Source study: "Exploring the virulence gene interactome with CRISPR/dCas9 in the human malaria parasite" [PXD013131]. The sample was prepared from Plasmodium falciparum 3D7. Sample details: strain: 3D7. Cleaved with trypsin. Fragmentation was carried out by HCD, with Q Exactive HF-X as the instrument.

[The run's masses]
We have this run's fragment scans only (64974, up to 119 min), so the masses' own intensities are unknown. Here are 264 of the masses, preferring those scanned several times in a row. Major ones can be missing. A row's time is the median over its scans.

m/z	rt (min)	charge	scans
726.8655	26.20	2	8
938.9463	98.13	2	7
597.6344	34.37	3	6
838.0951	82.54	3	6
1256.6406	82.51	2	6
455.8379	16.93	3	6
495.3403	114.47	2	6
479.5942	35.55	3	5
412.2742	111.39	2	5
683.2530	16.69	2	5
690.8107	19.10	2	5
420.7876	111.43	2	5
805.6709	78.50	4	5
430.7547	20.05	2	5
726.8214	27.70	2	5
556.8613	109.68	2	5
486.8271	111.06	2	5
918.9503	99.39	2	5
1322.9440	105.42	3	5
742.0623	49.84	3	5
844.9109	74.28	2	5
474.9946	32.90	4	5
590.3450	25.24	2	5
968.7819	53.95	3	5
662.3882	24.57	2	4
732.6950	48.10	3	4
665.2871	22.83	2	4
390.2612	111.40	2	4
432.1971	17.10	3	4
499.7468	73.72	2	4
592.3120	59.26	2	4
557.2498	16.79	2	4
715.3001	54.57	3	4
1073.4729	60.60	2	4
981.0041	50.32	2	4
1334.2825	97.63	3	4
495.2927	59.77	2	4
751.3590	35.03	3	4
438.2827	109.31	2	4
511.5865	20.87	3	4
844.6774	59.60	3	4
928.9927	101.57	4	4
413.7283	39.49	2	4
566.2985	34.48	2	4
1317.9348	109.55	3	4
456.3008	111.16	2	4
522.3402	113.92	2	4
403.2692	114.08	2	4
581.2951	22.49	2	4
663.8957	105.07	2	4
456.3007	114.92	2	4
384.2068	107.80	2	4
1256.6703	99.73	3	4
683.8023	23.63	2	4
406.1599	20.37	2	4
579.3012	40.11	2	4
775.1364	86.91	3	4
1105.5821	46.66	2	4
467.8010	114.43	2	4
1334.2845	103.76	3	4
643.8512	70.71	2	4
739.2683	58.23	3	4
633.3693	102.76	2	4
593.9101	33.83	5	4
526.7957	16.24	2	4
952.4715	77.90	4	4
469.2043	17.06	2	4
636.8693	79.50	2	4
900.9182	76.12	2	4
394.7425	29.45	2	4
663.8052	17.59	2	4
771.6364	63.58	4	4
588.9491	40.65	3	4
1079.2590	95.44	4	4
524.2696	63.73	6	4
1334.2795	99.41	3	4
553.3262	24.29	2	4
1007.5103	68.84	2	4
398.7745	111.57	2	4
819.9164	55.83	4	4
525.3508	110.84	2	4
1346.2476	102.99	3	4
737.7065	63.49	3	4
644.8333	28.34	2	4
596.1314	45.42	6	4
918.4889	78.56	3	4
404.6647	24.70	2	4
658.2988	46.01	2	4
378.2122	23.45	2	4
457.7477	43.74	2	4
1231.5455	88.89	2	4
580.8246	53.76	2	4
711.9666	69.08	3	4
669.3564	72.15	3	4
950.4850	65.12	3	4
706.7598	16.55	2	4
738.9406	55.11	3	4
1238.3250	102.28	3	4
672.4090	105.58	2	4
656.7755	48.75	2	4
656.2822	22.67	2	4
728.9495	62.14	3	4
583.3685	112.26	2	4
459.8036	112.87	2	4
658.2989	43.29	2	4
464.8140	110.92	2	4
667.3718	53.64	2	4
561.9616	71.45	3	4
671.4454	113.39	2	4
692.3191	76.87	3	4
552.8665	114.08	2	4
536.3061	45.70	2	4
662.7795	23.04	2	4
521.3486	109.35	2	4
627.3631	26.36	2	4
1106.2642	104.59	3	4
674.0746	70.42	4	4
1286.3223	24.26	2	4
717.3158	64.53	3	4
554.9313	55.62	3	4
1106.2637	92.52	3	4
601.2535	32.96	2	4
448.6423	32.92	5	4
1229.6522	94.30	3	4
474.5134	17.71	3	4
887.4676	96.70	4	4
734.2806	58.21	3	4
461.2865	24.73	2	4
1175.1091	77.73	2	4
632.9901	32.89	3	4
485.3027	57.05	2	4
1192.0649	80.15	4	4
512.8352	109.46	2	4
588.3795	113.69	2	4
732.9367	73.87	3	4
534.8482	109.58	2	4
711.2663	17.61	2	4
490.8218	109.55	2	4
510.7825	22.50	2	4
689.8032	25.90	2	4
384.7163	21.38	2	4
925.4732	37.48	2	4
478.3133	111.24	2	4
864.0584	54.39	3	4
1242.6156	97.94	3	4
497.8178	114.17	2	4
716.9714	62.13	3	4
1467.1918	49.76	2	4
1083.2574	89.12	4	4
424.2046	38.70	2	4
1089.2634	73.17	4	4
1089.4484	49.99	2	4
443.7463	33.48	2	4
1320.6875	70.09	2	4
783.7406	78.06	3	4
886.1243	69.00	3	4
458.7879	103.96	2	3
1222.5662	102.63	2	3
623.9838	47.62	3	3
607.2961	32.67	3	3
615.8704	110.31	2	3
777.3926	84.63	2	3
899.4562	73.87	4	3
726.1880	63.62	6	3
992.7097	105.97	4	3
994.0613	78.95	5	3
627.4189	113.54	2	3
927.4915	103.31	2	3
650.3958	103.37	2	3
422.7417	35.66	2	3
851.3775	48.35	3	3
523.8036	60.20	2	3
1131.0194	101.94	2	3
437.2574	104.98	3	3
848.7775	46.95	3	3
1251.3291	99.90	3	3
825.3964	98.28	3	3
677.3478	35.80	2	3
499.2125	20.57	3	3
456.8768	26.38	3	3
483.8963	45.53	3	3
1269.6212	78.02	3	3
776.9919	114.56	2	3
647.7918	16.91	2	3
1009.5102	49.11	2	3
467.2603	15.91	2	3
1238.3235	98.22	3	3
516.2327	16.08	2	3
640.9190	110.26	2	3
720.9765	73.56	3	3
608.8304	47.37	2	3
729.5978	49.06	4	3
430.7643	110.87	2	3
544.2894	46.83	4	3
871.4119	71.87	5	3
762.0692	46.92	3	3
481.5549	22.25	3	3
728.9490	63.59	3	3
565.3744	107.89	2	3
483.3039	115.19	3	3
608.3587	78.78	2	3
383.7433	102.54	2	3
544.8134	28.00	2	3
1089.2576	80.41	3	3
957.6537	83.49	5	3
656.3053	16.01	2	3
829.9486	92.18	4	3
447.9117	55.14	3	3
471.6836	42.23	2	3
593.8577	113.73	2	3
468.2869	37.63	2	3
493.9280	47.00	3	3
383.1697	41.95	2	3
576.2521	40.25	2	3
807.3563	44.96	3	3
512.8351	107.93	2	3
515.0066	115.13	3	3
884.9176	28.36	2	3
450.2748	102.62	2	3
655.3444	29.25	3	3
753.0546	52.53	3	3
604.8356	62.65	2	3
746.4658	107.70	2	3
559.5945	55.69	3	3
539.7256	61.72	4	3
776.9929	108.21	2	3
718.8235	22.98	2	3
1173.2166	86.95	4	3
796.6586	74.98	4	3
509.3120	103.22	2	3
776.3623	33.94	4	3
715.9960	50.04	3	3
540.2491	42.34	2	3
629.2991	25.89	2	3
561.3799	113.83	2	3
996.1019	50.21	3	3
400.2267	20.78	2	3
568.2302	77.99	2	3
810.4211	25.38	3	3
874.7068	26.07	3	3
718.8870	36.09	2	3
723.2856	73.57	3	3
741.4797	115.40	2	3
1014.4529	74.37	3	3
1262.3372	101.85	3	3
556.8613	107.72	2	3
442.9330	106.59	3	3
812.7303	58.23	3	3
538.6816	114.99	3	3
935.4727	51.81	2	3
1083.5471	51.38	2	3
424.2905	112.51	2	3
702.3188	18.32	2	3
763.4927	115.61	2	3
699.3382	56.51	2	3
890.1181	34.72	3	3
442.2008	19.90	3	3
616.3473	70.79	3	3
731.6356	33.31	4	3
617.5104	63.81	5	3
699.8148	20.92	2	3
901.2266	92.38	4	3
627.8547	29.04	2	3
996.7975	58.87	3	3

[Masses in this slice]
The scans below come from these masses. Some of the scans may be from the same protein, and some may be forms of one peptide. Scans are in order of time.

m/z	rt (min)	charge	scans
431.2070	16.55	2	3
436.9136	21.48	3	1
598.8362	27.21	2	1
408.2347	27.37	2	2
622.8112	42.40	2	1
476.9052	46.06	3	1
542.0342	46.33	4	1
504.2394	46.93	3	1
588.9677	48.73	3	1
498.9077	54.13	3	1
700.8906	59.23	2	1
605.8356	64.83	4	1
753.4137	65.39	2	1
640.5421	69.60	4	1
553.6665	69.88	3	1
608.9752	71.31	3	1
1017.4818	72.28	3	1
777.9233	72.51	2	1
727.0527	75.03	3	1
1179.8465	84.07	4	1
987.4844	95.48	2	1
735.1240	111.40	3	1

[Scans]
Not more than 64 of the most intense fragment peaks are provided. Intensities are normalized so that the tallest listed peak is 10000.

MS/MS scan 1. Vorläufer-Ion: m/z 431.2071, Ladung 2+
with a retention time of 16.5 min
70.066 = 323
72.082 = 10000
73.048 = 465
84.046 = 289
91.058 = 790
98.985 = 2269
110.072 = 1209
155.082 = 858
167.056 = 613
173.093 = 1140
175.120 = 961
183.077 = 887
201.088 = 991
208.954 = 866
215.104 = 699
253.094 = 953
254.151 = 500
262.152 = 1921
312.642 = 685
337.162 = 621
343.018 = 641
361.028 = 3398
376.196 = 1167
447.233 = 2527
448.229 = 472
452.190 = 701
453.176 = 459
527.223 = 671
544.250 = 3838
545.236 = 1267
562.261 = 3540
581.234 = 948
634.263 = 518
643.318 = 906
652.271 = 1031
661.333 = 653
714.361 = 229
Ranked matches:
1. AEVDASNR	99%
Peak identities: 72.082 (imm(V)), 84.046 (imm(E-18)), 173.093 (a2), 175.120 (y1), 183.077 (b2-18), 201.088 (b2), 215.104 (VD internal), 376.196 (y3), 447.233 (y4), 544.250 (y5-18), 545.236 (y5-17), 562.261 (y5), 643.318 (y6-18), 661.333 (y6)

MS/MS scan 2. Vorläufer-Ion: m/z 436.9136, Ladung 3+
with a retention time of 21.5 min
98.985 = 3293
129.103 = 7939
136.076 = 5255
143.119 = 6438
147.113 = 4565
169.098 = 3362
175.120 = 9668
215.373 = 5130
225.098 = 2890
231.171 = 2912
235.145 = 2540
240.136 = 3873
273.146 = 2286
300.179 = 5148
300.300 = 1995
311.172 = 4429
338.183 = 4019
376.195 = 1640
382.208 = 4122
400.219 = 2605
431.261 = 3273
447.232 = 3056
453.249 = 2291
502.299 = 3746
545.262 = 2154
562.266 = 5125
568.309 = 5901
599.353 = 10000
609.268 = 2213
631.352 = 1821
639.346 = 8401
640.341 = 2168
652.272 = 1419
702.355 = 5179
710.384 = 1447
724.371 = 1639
Ranked matches:
1. GKPINEAPVVER	85%
Peak identities: 169.098 (b2-17), 175.120 (y1), 300.179 (y5(2+)), 311.172 (b6-18(2+)), 400.219 (y7(2+)), 502.299 (y4), 599.353 (y5), 639.346 (b6), 710.384 (b7)

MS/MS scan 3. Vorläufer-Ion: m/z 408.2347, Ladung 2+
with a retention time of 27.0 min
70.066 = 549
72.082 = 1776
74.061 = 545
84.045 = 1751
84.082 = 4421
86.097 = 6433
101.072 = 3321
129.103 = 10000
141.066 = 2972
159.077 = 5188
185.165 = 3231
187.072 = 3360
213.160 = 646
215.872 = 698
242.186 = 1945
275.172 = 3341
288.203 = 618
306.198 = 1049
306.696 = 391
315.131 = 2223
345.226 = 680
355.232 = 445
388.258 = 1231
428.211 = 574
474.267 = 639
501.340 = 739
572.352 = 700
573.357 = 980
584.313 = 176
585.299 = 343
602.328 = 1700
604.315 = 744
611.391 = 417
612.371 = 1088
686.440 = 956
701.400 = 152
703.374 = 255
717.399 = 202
Ranked matches:
1. DAQILQK	95%
Peak identities: 84.045 (imm(Q-17)), 84.082 (imm(K-17)), 86.097 (imm(L/I)), 101.072 (imm(Q)), 129.103 (y1-18), 159.077 (a2), 187.072 (b2), 275.172 (y2), 315.131 (b3), 355.232 (QIL internal), 388.258 (y3), 428.211 (b4), 501.340 (y4), 612.371 (y5-17)

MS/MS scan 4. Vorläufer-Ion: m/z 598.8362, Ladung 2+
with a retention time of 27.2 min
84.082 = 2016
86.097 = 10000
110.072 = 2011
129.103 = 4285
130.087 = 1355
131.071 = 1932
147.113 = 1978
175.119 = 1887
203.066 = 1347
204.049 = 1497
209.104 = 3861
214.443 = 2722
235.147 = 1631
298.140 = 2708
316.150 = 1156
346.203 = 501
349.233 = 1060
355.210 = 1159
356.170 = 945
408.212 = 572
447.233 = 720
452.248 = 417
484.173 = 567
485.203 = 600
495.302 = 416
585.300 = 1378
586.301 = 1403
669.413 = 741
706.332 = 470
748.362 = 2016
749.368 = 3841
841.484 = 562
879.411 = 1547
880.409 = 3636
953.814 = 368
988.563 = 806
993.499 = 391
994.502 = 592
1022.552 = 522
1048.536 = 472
Ranked matches:
1. AHFTAPAGLRR	90%
Peak identities: 86.097 (imm(L/I)), 110.072 (imm(H)), 175.119 (y1), 209.104 (b2), 356.170 (b3), 495.302 (PAGLR internal), 669.413 (y6), 841.484 (y8), 988.563 (y9), 1022.552 (b10)
Further peaks fit a co-eluting peptide: DSIMYTEHAK, charge 2, m/z 597.78; its peaks: 147.113 (y1), 203.066 (b2), 316.150 (b3), 355.210 (y3), 585.300 (y5), 748.362 (y6)

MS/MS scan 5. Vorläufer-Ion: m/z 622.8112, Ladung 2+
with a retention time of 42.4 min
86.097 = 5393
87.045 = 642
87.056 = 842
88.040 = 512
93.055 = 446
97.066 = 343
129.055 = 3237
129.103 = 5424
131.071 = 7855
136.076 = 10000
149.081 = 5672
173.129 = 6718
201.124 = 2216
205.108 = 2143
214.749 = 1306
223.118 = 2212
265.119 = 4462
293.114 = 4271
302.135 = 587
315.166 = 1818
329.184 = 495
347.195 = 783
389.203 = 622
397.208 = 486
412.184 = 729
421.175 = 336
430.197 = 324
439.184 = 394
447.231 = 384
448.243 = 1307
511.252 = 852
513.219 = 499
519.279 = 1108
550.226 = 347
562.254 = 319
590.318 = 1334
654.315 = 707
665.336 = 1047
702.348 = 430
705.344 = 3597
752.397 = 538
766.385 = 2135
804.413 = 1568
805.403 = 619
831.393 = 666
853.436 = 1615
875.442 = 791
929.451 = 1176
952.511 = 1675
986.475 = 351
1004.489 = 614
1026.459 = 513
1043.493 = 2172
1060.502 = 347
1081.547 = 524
Ranked matches:
1. YEVTQLNYSK	99%
Peak identities: 86.097 (imm(L/I)), 87.056 (imm(N)), 129.103 (y1-18), 136.076 (imm(Y)), 265.119 (a2), 293.114 (b2), 329.184 (VTQ internal), 397.208 (y3), 511.252 (y4), 752.397 (y6), 831.393 (b7-17), 853.436 (y7), 952.511 (y8), 1081.547 (y9)

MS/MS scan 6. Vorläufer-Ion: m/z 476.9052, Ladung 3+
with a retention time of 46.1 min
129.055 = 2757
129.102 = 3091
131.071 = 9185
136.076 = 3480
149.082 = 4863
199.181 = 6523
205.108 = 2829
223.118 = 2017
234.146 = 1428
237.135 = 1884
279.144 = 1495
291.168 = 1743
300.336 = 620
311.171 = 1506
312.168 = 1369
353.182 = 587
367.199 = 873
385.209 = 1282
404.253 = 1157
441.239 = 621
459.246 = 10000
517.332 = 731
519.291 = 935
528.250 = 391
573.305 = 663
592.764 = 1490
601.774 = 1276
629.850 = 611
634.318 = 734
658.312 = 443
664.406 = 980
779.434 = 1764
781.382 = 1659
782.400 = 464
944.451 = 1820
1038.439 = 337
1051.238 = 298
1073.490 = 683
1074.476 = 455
Ranked matches:
1. LIEEYFDRESK	99%
Peak identities: 129.102 (y1-18), 136.076 (imm(Y)), 199.181 (a2), 234.146 (y2), 519.291 (y4), 528.250 (y8-18(2+)), 592.764 (y9-18(2+)), 601.774 (y9(2+)), 634.318 (y5), 658.312 (y10(2+)), 781.382 (y6), 944.451 (y7), 1073.490 (y8)

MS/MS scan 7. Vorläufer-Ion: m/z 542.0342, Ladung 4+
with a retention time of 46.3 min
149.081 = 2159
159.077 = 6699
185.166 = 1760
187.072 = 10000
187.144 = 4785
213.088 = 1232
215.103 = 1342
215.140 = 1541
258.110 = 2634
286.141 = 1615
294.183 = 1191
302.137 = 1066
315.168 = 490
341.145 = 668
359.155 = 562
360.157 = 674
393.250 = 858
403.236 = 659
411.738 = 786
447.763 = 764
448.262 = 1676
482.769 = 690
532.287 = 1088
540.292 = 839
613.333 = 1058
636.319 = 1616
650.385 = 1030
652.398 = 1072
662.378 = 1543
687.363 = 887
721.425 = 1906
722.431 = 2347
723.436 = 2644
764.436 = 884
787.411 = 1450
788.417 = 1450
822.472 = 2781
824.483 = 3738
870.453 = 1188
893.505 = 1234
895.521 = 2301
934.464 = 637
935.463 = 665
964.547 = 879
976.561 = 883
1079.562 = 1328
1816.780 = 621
Ranked matches: no peptide assigned

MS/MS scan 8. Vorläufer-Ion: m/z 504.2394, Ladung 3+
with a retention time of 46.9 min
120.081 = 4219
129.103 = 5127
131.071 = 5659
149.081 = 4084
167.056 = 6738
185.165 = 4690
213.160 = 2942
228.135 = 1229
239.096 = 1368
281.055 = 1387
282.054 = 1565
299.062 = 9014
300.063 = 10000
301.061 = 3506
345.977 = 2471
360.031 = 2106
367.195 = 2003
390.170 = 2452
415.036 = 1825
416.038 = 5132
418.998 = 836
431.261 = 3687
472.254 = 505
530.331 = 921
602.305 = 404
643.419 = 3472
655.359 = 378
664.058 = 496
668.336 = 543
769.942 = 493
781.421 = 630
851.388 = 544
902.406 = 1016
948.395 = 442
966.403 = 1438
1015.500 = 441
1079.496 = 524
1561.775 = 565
Ranked matches:
1. INGFLDMTM[Oxidation]THSK	65%
2. INGFLDM[Oxidation]TMTHSK	25%
Peak identities (top candidate): 120.081 (imm(F)), 129.103 (y1-18), 228.135 (b2), 472.254 (y4), 851.388 (y7), 902.406 (y8-64), 948.395 (y8-18), 966.403 (y8), 1015.500 (y9-64), 1079.496 (y9)

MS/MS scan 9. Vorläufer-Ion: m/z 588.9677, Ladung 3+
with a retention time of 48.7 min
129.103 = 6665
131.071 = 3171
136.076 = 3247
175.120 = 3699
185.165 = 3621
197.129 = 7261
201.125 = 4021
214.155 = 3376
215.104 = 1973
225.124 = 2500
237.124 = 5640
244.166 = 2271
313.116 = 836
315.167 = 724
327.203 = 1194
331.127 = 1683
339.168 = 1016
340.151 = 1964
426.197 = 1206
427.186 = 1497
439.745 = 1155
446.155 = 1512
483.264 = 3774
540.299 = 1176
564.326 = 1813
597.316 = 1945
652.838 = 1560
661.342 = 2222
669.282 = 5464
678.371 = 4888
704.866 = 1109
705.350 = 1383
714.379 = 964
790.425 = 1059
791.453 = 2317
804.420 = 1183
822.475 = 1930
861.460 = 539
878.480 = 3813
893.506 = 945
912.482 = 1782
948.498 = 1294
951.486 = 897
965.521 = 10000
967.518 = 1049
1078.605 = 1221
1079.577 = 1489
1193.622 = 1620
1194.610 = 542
Ranked matches:
1. QLDSQDISSLNNFKR	99%
Peak identities: 175.120 (y1), 201.125 (IS internal), 214.155 (a2), 225.124 (b2-17), 313.116 (DSQ-18 internal), 315.167 (SLN internal), 331.127 (DSQ internal), 339.168 (b3-18), 340.151 (b3-17), 426.197 (b4-18), 427.186 (b4-17), 439.745 (y7(2+)), 446.155 (DSQD internal), 483.264 (y8(2+)), 564.326 (y4), 597.316 (y10(2+)), 652.838 (y11-17(2+)), 661.342 (y11(2+)), 669.282 (b6-18), 678.371 (y5), 704.866 (y12(2+)), 791.453 (y6), 861.460 (y7-17), 878.480 (y7), 948.498 (y8-17), 965.521 (y8), 1078.605 (y9), 1193.622 (y10)

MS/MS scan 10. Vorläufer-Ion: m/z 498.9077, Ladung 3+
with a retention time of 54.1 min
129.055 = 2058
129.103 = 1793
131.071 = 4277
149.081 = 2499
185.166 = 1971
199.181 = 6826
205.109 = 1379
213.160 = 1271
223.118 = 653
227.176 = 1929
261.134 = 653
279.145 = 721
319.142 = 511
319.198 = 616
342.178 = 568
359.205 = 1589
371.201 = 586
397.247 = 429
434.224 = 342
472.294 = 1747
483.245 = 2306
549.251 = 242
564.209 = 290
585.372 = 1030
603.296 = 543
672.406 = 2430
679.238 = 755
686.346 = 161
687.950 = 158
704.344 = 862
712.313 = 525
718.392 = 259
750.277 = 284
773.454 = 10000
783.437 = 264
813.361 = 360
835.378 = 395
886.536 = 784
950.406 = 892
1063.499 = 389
Ranked matches:
1. INGFLDMTMTHSK	90%
Peak identities: 129.103 (y1-18), 371.201 (y3), 603.296 (y5), 704.344 (y6), 835.378 (y7), 950.406 (y8), 1063.499 (y9)

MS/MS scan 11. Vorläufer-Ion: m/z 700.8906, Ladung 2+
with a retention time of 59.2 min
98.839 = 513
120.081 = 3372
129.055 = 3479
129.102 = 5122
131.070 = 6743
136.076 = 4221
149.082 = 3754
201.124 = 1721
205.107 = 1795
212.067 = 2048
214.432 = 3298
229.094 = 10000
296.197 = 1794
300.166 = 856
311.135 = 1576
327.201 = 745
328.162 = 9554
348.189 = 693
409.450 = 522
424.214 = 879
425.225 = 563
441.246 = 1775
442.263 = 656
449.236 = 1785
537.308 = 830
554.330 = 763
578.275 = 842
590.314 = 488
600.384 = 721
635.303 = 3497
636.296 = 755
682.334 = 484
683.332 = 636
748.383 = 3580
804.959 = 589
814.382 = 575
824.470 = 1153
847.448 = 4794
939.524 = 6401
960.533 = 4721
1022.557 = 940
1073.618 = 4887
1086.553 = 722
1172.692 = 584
Ranked matches:
1. NNVLIVIGETGSGK	99%
Peak identities: 129.102 (y1-18), 212.067 (b2-17), 229.094 (b2), 300.166 (a3), 311.135 (b3-17), 327.201 (NVL internal), 328.162 (b3), 348.189 (y4), 424.214 (b4-17), 441.246 (b4), 449.236 (y5), 537.308 (y11(2+)), 554.330 (b5), 578.275 (y6), 635.303 (y7), 748.383 (y8), 847.448 (y9), 960.533 (y10), 1073.618 (y11), 1172.692 (y12)

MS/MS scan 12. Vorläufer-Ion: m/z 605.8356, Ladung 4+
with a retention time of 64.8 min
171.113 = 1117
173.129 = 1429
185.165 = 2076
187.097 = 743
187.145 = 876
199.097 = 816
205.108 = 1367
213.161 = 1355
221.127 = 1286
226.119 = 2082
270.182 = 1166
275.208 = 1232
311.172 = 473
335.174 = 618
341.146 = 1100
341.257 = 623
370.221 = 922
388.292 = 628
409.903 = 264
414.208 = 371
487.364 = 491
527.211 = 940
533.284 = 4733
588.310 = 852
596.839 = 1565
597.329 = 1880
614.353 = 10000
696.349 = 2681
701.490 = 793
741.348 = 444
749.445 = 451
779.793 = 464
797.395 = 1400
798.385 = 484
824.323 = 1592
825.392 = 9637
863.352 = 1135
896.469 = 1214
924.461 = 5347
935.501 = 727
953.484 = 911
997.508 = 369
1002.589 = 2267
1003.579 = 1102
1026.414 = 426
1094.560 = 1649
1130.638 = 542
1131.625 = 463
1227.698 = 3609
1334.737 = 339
Ranked matches:
1. RVNYYEVLGVPQDADLTVIKK	99%
Peak identities: 171.113 (LG internal), 185.165 (VL-28 internal), 213.161 (VL internal), 226.119 (PQ internal), 270.182 (VLG internal), 275.208 (y2), 341.146 (PQD internal), 341.257 (VIK internal), 370.221 (b3), 388.292 (y3), 409.903 (y11(3+)), 487.364 (y4), 527.211 (PQDAD internal), 533.284 (b4), 588.310 (b10-18(2+)), 597.329 (b10(2+)), 614.353 (y11(2+)), 696.349 (b5), 701.490 (y6), 797.395 (a6), 825.392 (b6), 896.469 (a7), 924.461 (b7), 1002.589 (y9), 1094.560 (b9), 1130.638 (y10), 1227.698 (y11)

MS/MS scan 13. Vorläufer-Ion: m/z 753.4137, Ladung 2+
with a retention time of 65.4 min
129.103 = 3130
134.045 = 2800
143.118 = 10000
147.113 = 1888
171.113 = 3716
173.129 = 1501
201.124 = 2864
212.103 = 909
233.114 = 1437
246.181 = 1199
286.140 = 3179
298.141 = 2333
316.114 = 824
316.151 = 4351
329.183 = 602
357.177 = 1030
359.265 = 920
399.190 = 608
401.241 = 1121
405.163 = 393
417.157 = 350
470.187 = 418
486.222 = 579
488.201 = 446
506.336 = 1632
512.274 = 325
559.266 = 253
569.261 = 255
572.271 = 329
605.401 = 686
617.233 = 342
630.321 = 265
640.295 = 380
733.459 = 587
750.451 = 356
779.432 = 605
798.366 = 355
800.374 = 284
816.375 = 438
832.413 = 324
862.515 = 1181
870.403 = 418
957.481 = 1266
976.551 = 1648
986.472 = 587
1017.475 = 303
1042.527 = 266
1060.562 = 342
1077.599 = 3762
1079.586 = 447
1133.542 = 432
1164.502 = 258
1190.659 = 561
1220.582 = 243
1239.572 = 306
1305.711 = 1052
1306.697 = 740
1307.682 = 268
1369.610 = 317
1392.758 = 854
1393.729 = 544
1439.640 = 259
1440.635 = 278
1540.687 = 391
Ranked matches:
1. ISDITNEQVFLVK	99%
Peak identities: 129.103 (y1-18), 147.113 (y1), 173.129 (a2), 201.124 (b2), 246.181 (y2), 298.141 (b3-18), 316.151 (b3), 329.183 (ITN internal), 357.177 (EQV internal), 359.265 (y3), 506.336 (y4), 512.274 (b5-18), 605.401 (y5), 733.459 (y6), 862.515 (y7), 976.551 (y8), 1060.562 (y9-17), 1077.599 (y9), 1305.711 (y11), 1392.758 (y12)

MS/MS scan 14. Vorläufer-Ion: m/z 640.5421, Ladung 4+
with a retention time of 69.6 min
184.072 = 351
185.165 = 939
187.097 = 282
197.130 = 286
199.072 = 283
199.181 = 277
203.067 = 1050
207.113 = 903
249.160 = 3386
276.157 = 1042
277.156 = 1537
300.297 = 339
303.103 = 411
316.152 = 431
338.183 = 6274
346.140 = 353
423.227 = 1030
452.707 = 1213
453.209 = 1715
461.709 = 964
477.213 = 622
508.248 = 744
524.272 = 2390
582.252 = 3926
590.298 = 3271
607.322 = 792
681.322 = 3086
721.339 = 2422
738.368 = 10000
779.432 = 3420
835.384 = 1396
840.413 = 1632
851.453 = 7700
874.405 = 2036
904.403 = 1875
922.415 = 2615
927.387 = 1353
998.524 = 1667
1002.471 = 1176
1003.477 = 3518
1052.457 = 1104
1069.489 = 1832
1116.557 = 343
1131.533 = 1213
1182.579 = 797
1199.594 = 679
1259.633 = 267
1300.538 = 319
Ranked matches:
1. SDQSRLDSELKNMQDMVEDYR	90%
Peak identities: 203.067 (b2), 316.152 (LDS internal), 338.183 (y2), 453.209 (y3), 582.252 (y4), 681.322 (y5), 874.405 (b15(2+)), 927.387 (y7), 1131.533 (b10), 1259.633 (b11), 1300.538 (y10)
Further peaks fit a co-eluting peptide: KSM[Oxidation]NIMNSFLVDTFEK, charge 3, m/z 640.65; its peaks: 276.157 (y2), 423.227 (y3), 477.213 (b4), 524.272 (y4), 590.298 (b5), 721.339 (b6), 738.368 (y6), 835.384 (b7), 851.453 (y7), 922.415 (b8), 998.524 (y8), 1069.489 (b9), 1199.594 (y10)

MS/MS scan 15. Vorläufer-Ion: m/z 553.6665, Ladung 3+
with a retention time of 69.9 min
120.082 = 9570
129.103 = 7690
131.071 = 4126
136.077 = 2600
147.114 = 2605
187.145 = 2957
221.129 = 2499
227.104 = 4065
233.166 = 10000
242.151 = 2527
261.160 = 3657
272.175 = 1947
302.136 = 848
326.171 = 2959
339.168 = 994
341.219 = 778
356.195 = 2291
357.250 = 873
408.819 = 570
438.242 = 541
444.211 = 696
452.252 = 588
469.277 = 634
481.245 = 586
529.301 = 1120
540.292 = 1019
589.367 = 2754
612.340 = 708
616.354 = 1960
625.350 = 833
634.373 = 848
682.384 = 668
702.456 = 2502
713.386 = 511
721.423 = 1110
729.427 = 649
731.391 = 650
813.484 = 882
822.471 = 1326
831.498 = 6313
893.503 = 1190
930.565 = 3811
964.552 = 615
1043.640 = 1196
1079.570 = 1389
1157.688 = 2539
Ranked matches:
1. IFIQNLVELSNIKK	99%
Peak identities: 120.082 (imm(F)), 129.103 (y1-18), 147.114 (y1), 233.166 (a2), 242.151 (IQ internal), 261.160 (b2), 356.195 (IQN internal), 444.211 (ELSN internal), 469.277 (IQNL internal), 589.367 (y5), 616.354 (b5), 634.373 (y11-18(2+)), 702.456 (y6), 729.427 (b6), 813.484 (y7-18), 831.498 (y7), 930.565 (y8), 1043.640 (y9), 1157.688 (y10)
Further peaks fit a co-eluting peptide: TLKGETTTEAVDAATAEKVFK, charge 4, m/z 553.29; its peaks: 529.301 (b5), 721.423 (y6), 731.391 (b7), 822.471 (y7), 964.552 (y9), 1079.570 (y10)

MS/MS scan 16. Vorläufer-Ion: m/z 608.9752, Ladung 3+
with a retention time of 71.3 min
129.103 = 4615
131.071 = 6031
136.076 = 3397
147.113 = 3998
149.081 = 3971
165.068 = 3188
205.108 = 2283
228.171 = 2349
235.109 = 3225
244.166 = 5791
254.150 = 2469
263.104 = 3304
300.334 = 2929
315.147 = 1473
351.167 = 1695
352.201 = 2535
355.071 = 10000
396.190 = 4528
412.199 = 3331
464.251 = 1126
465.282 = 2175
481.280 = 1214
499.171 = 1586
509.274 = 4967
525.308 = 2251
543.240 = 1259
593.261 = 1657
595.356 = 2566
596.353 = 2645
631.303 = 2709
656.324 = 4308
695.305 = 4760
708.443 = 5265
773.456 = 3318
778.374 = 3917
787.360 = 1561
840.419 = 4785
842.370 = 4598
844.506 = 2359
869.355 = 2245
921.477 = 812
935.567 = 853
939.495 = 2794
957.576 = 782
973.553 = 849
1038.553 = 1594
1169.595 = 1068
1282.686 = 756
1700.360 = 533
Ranked matches:
1. MPWQLMVVDEAHQLK	99%
Peak identities: 129.103 (y1-18), 147.113 (y1), 412.199 (y7-17(2+)), 525.308 (y4), 543.240 (b4), 596.353 (y5), 656.324 (b5), 787.360 (b6), 840.419 (y7), 921.477 (y8-18), 939.495 (y8), 1038.553 (y9), 1169.595 (y10), 1282.686 (y11)

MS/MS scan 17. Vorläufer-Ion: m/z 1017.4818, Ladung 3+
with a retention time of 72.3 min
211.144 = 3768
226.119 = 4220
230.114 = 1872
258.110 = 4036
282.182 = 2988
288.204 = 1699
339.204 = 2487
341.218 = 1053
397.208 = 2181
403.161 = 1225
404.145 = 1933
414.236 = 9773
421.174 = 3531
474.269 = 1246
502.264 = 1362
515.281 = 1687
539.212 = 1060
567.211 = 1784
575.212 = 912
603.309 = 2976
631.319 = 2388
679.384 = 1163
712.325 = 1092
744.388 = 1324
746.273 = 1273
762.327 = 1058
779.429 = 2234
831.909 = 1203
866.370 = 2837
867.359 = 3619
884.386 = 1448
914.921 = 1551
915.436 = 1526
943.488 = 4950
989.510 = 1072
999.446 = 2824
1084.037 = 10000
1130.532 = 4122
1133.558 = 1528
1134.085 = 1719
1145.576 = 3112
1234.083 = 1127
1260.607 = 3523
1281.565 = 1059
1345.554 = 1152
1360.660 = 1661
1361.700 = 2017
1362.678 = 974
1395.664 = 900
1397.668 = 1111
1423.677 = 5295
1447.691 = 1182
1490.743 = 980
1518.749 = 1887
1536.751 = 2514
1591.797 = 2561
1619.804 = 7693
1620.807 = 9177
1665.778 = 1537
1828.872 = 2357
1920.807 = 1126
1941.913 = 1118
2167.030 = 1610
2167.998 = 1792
Ranked matches:
1. QEYYSNVPQIYEIYDTTPKDEGELR	99%
Peak identities: 226.119 (PQ internal), 230.114 (a2), 258.110 (b2), 288.204 (y2), 339.204 (PQI internal), 403.161 (b3-18), 404.145 (b3-17), 421.174 (b3), 474.269 (y4), 502.264 (PQIY internal), 567.211 (b4-17), 603.309 (y5), 712.325 (y12(2+)), 744.388 (PQIYEI internal), 866.370 (b7-18), 867.359 (b7-17), 884.386 (b7), 914.921 (y15(2+)), 943.488 (y8), 1084.037 (y18(2+)), 1133.558 (y19(2+)), 1145.576 (y10), 1234.083 (y21(2+)), 1260.607 (y11), 1423.677 (y12), 1518.749 (y13-18), 1536.751 (y13), 1665.778 (y14), 1828.872 (y15), 1941.913 (y16), 2167.030 (y18)

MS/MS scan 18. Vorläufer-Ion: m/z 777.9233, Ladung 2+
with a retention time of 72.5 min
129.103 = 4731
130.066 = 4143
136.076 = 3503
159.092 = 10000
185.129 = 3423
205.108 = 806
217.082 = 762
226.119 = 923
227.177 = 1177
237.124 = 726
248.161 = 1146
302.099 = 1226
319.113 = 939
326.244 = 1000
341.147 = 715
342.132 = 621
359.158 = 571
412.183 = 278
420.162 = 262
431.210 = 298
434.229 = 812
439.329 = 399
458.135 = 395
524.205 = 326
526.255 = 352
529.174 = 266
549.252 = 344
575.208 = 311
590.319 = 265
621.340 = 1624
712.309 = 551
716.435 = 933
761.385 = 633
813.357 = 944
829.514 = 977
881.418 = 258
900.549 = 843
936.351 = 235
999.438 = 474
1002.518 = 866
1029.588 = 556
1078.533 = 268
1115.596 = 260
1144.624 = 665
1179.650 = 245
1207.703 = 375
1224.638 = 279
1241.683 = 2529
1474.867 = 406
Ranked matches:
1. IAEPDEALNQLLTK	99%
Peak identities: 129.103 (y1-18), 185.129 (b2), 248.161 (y2), 342.132 (EPD internal), 526.255 (b5), 621.340 (y11(2+)), 716.435 (y6), 829.514 (y7), 900.549 (y8), 1029.588 (y9), 1144.624 (y10), 1224.638 (y11-17), 1241.683 (y11)

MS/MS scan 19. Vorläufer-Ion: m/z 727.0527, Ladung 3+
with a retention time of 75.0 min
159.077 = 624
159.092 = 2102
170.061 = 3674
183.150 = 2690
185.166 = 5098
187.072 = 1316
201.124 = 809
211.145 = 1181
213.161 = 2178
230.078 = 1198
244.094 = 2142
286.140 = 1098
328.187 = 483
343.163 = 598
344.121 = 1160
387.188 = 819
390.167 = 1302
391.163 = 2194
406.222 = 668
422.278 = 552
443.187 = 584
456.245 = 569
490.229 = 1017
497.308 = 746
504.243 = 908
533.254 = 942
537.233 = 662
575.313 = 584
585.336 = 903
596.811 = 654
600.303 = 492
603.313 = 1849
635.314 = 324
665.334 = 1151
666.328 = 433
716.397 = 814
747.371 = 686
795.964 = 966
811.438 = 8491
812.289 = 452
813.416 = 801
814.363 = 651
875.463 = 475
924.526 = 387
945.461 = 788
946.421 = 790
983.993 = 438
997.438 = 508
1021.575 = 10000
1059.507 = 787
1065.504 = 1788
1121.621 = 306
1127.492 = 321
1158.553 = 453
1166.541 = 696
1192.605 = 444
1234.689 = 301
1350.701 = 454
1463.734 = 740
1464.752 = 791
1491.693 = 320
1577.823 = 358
Ranked matches:
1. IVDQFINDNVPIPEYFKK	99%
Peak identities: 183.150 (PI-28 internal), 185.166 (a2), 211.145 (PI internal), 213.161 (b2), 230.078 (ND internal), 244.094 (DQ internal), 328.187 (b3), 343.163 (VDQ internal), 344.121 (NDN internal), 390.167 (PEY internal), 391.163 (DQF internal), 406.222 (y6(2+)), 422.278 (y3), 443.187 (NDNV internal), 456.245 (b4), 490.229 (VDQF internal), 504.243 (DQFI internal), 537.233 (PEYF internal), 585.336 (y4), 600.303 (PIPEY internal), 603.313 (b5), 665.334 (PEYFK internal), 716.397 (b6), 747.371 (PIPEYF internal), 811.438 (y6), 813.416 (b7-17), 924.526 (y7), 945.461 (b8), 983.993 (y16(2+)), 1021.575 (y8), 1059.507 (b9), 1234.689 (y10), 1350.701 (b12-18), 1463.734 (y12)

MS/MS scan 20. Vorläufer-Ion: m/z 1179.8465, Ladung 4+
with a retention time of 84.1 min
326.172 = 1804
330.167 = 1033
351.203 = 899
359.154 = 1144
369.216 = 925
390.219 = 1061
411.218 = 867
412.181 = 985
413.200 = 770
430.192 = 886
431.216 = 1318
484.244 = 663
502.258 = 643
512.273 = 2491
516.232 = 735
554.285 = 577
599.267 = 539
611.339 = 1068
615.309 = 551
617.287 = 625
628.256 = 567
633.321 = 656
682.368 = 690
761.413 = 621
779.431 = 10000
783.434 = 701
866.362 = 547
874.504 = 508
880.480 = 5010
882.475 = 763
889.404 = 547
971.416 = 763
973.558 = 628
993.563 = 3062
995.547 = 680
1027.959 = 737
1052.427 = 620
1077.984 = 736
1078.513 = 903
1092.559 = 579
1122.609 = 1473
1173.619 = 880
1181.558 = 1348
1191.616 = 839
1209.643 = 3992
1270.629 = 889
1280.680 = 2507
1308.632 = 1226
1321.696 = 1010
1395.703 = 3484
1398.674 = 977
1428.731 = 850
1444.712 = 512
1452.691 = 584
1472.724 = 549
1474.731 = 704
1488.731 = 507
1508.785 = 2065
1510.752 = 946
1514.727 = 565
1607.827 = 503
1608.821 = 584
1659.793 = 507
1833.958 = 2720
Ranked matches: none found

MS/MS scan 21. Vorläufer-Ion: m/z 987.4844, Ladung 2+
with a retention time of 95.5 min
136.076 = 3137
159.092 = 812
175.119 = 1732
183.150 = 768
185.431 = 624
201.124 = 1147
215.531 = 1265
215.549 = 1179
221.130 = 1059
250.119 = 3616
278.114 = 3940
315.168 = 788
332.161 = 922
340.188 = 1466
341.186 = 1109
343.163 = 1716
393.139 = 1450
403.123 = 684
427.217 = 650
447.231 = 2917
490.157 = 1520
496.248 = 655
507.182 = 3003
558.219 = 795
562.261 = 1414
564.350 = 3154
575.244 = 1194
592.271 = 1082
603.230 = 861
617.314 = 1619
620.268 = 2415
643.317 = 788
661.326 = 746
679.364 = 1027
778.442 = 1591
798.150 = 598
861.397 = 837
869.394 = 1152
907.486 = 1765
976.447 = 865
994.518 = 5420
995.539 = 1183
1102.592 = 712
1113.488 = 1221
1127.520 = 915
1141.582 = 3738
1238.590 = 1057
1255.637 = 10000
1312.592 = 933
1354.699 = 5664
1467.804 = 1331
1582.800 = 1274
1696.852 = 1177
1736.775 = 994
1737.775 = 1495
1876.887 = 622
Ranked matches:
1. NYNDLVNFSEVDYLLR	99%
Peak identities: 136.076 (imm(Y)), 175.119 (y1), 250.119 (a2), 278.114 (b2), 343.163 (NDL internal), 393.139 (YND internal), 490.157 (b4-17), 507.182 (b4), 564.350 (y4), 592.271 (a5), 620.268 (b5), 778.442 (y6), 907.486 (y7), 994.518 (y8), 1141.582 (y9), 1238.590 (y10-17), 1255.637 (y10), 1354.699 (y11), 1582.800 (y13), 1696.852 (y14)

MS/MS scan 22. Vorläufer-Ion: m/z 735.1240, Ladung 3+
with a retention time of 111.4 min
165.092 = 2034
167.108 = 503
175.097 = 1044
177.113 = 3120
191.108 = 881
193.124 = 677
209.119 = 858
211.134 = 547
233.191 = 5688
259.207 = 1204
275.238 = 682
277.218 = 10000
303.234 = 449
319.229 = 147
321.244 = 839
Ranked matches: no peptide assigned

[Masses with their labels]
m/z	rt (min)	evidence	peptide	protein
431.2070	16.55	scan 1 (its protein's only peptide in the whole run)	AEVDASNR	EMP1 protein (A0A5P1A184) (rests on one peptide)
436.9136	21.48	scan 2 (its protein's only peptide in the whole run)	GKPINEAPVVER	RNA-binding protein, putative (O77316) (rests on one peptide)
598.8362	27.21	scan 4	AHFTAPAGLRR	60S ribosomal protein L26, putative (O77364)
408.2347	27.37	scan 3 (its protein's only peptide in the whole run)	DAQILQK	EMP1 protein (A0A5P1A2K5) (rests on one peptide)
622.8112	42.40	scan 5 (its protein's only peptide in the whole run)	YEVTQLNYSK	NE-rich protein (Q8IBL5) (rests on one peptide)
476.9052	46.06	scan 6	LIEEYFDRESK	Chromodomain-helicase-DNA-binding protein 1 homolog, putative (Q8IJG6)
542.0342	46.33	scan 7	unknown	-
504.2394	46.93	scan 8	INGFLDMTM[Oxidation]THSK (site uncertain)	Uncharacterized protein (Q8IE43)
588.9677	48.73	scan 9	QLDSQDISSLNNFKR	Rhoptry neck protein 5 (C0H4V4)
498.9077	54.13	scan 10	INGFLDMTMTHSK	Uncharacterized protein (Q8IE43)
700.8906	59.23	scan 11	NNVLIVIGETGSGK	RNA helicase (Q8IJA4)
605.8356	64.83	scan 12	RVNYYEVLGVPQDADLTVIKK	Heat shock protein DNAJ homologue Pfj4 (Q7KQK3)
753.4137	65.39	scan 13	ISDITNEQVFLVK	Chromodomain-helicase-DNA-binding protein 1 homolog, putative (Q8IJG6)
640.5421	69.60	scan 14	SDQSRLDSELKNMQDMVEDYR	KRT1 of Homo sapiens (or a close relative), a contaminant
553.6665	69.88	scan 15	IFIQNLVELSNIKK	Deoxyribodipyrimidine photo-lyase (Q8I0W8)
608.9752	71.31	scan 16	MPWQLMVVDEAHQLK	Chromodomain-helicase-DNA-binding protein 1 homolog, putative (Q8IJG6)
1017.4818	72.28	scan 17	QEYYSNVPQIYEIYDTTPKDEGELR	Uncharacterized protein (Q8IE43)
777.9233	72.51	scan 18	IAEPDEALNQLLTK	Transcription elongation factor SPT6, putative (Q8IM32)
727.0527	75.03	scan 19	IVDQFINDNVPIPEYFKK	Fumarate hydratase (Q8I2N6)
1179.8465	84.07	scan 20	unknown	-
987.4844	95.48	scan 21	NYNDLVNFSEVDYLLR	Rhoptry neck protein 5 (C0H4V4)
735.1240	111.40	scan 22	unknown	-

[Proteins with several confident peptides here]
- Scans 6, 13 and 16: 3 peptides of Chromodomain-helicase-DNA-binding protein 1 homolog, putative (PF3D7_1023900, Q8IJG6). These scans cover residues 1213-1225, 1250-1260 and 1427-1441 of its 3328 residues.
- Scans 8, 10 and 17: 2 peptides of Uncharacterized protein (PF3D7_1328300, Q8IE43). These scans cover residues 93-117 and 192-204 of its 332 residues.
- Scans 9 and 21: 2 peptides of Rhoptry neck protein 5 (PF3D7_0817700, C0H4V4). These scans cover residues 126-140 and 603-618 of its 1156 residues.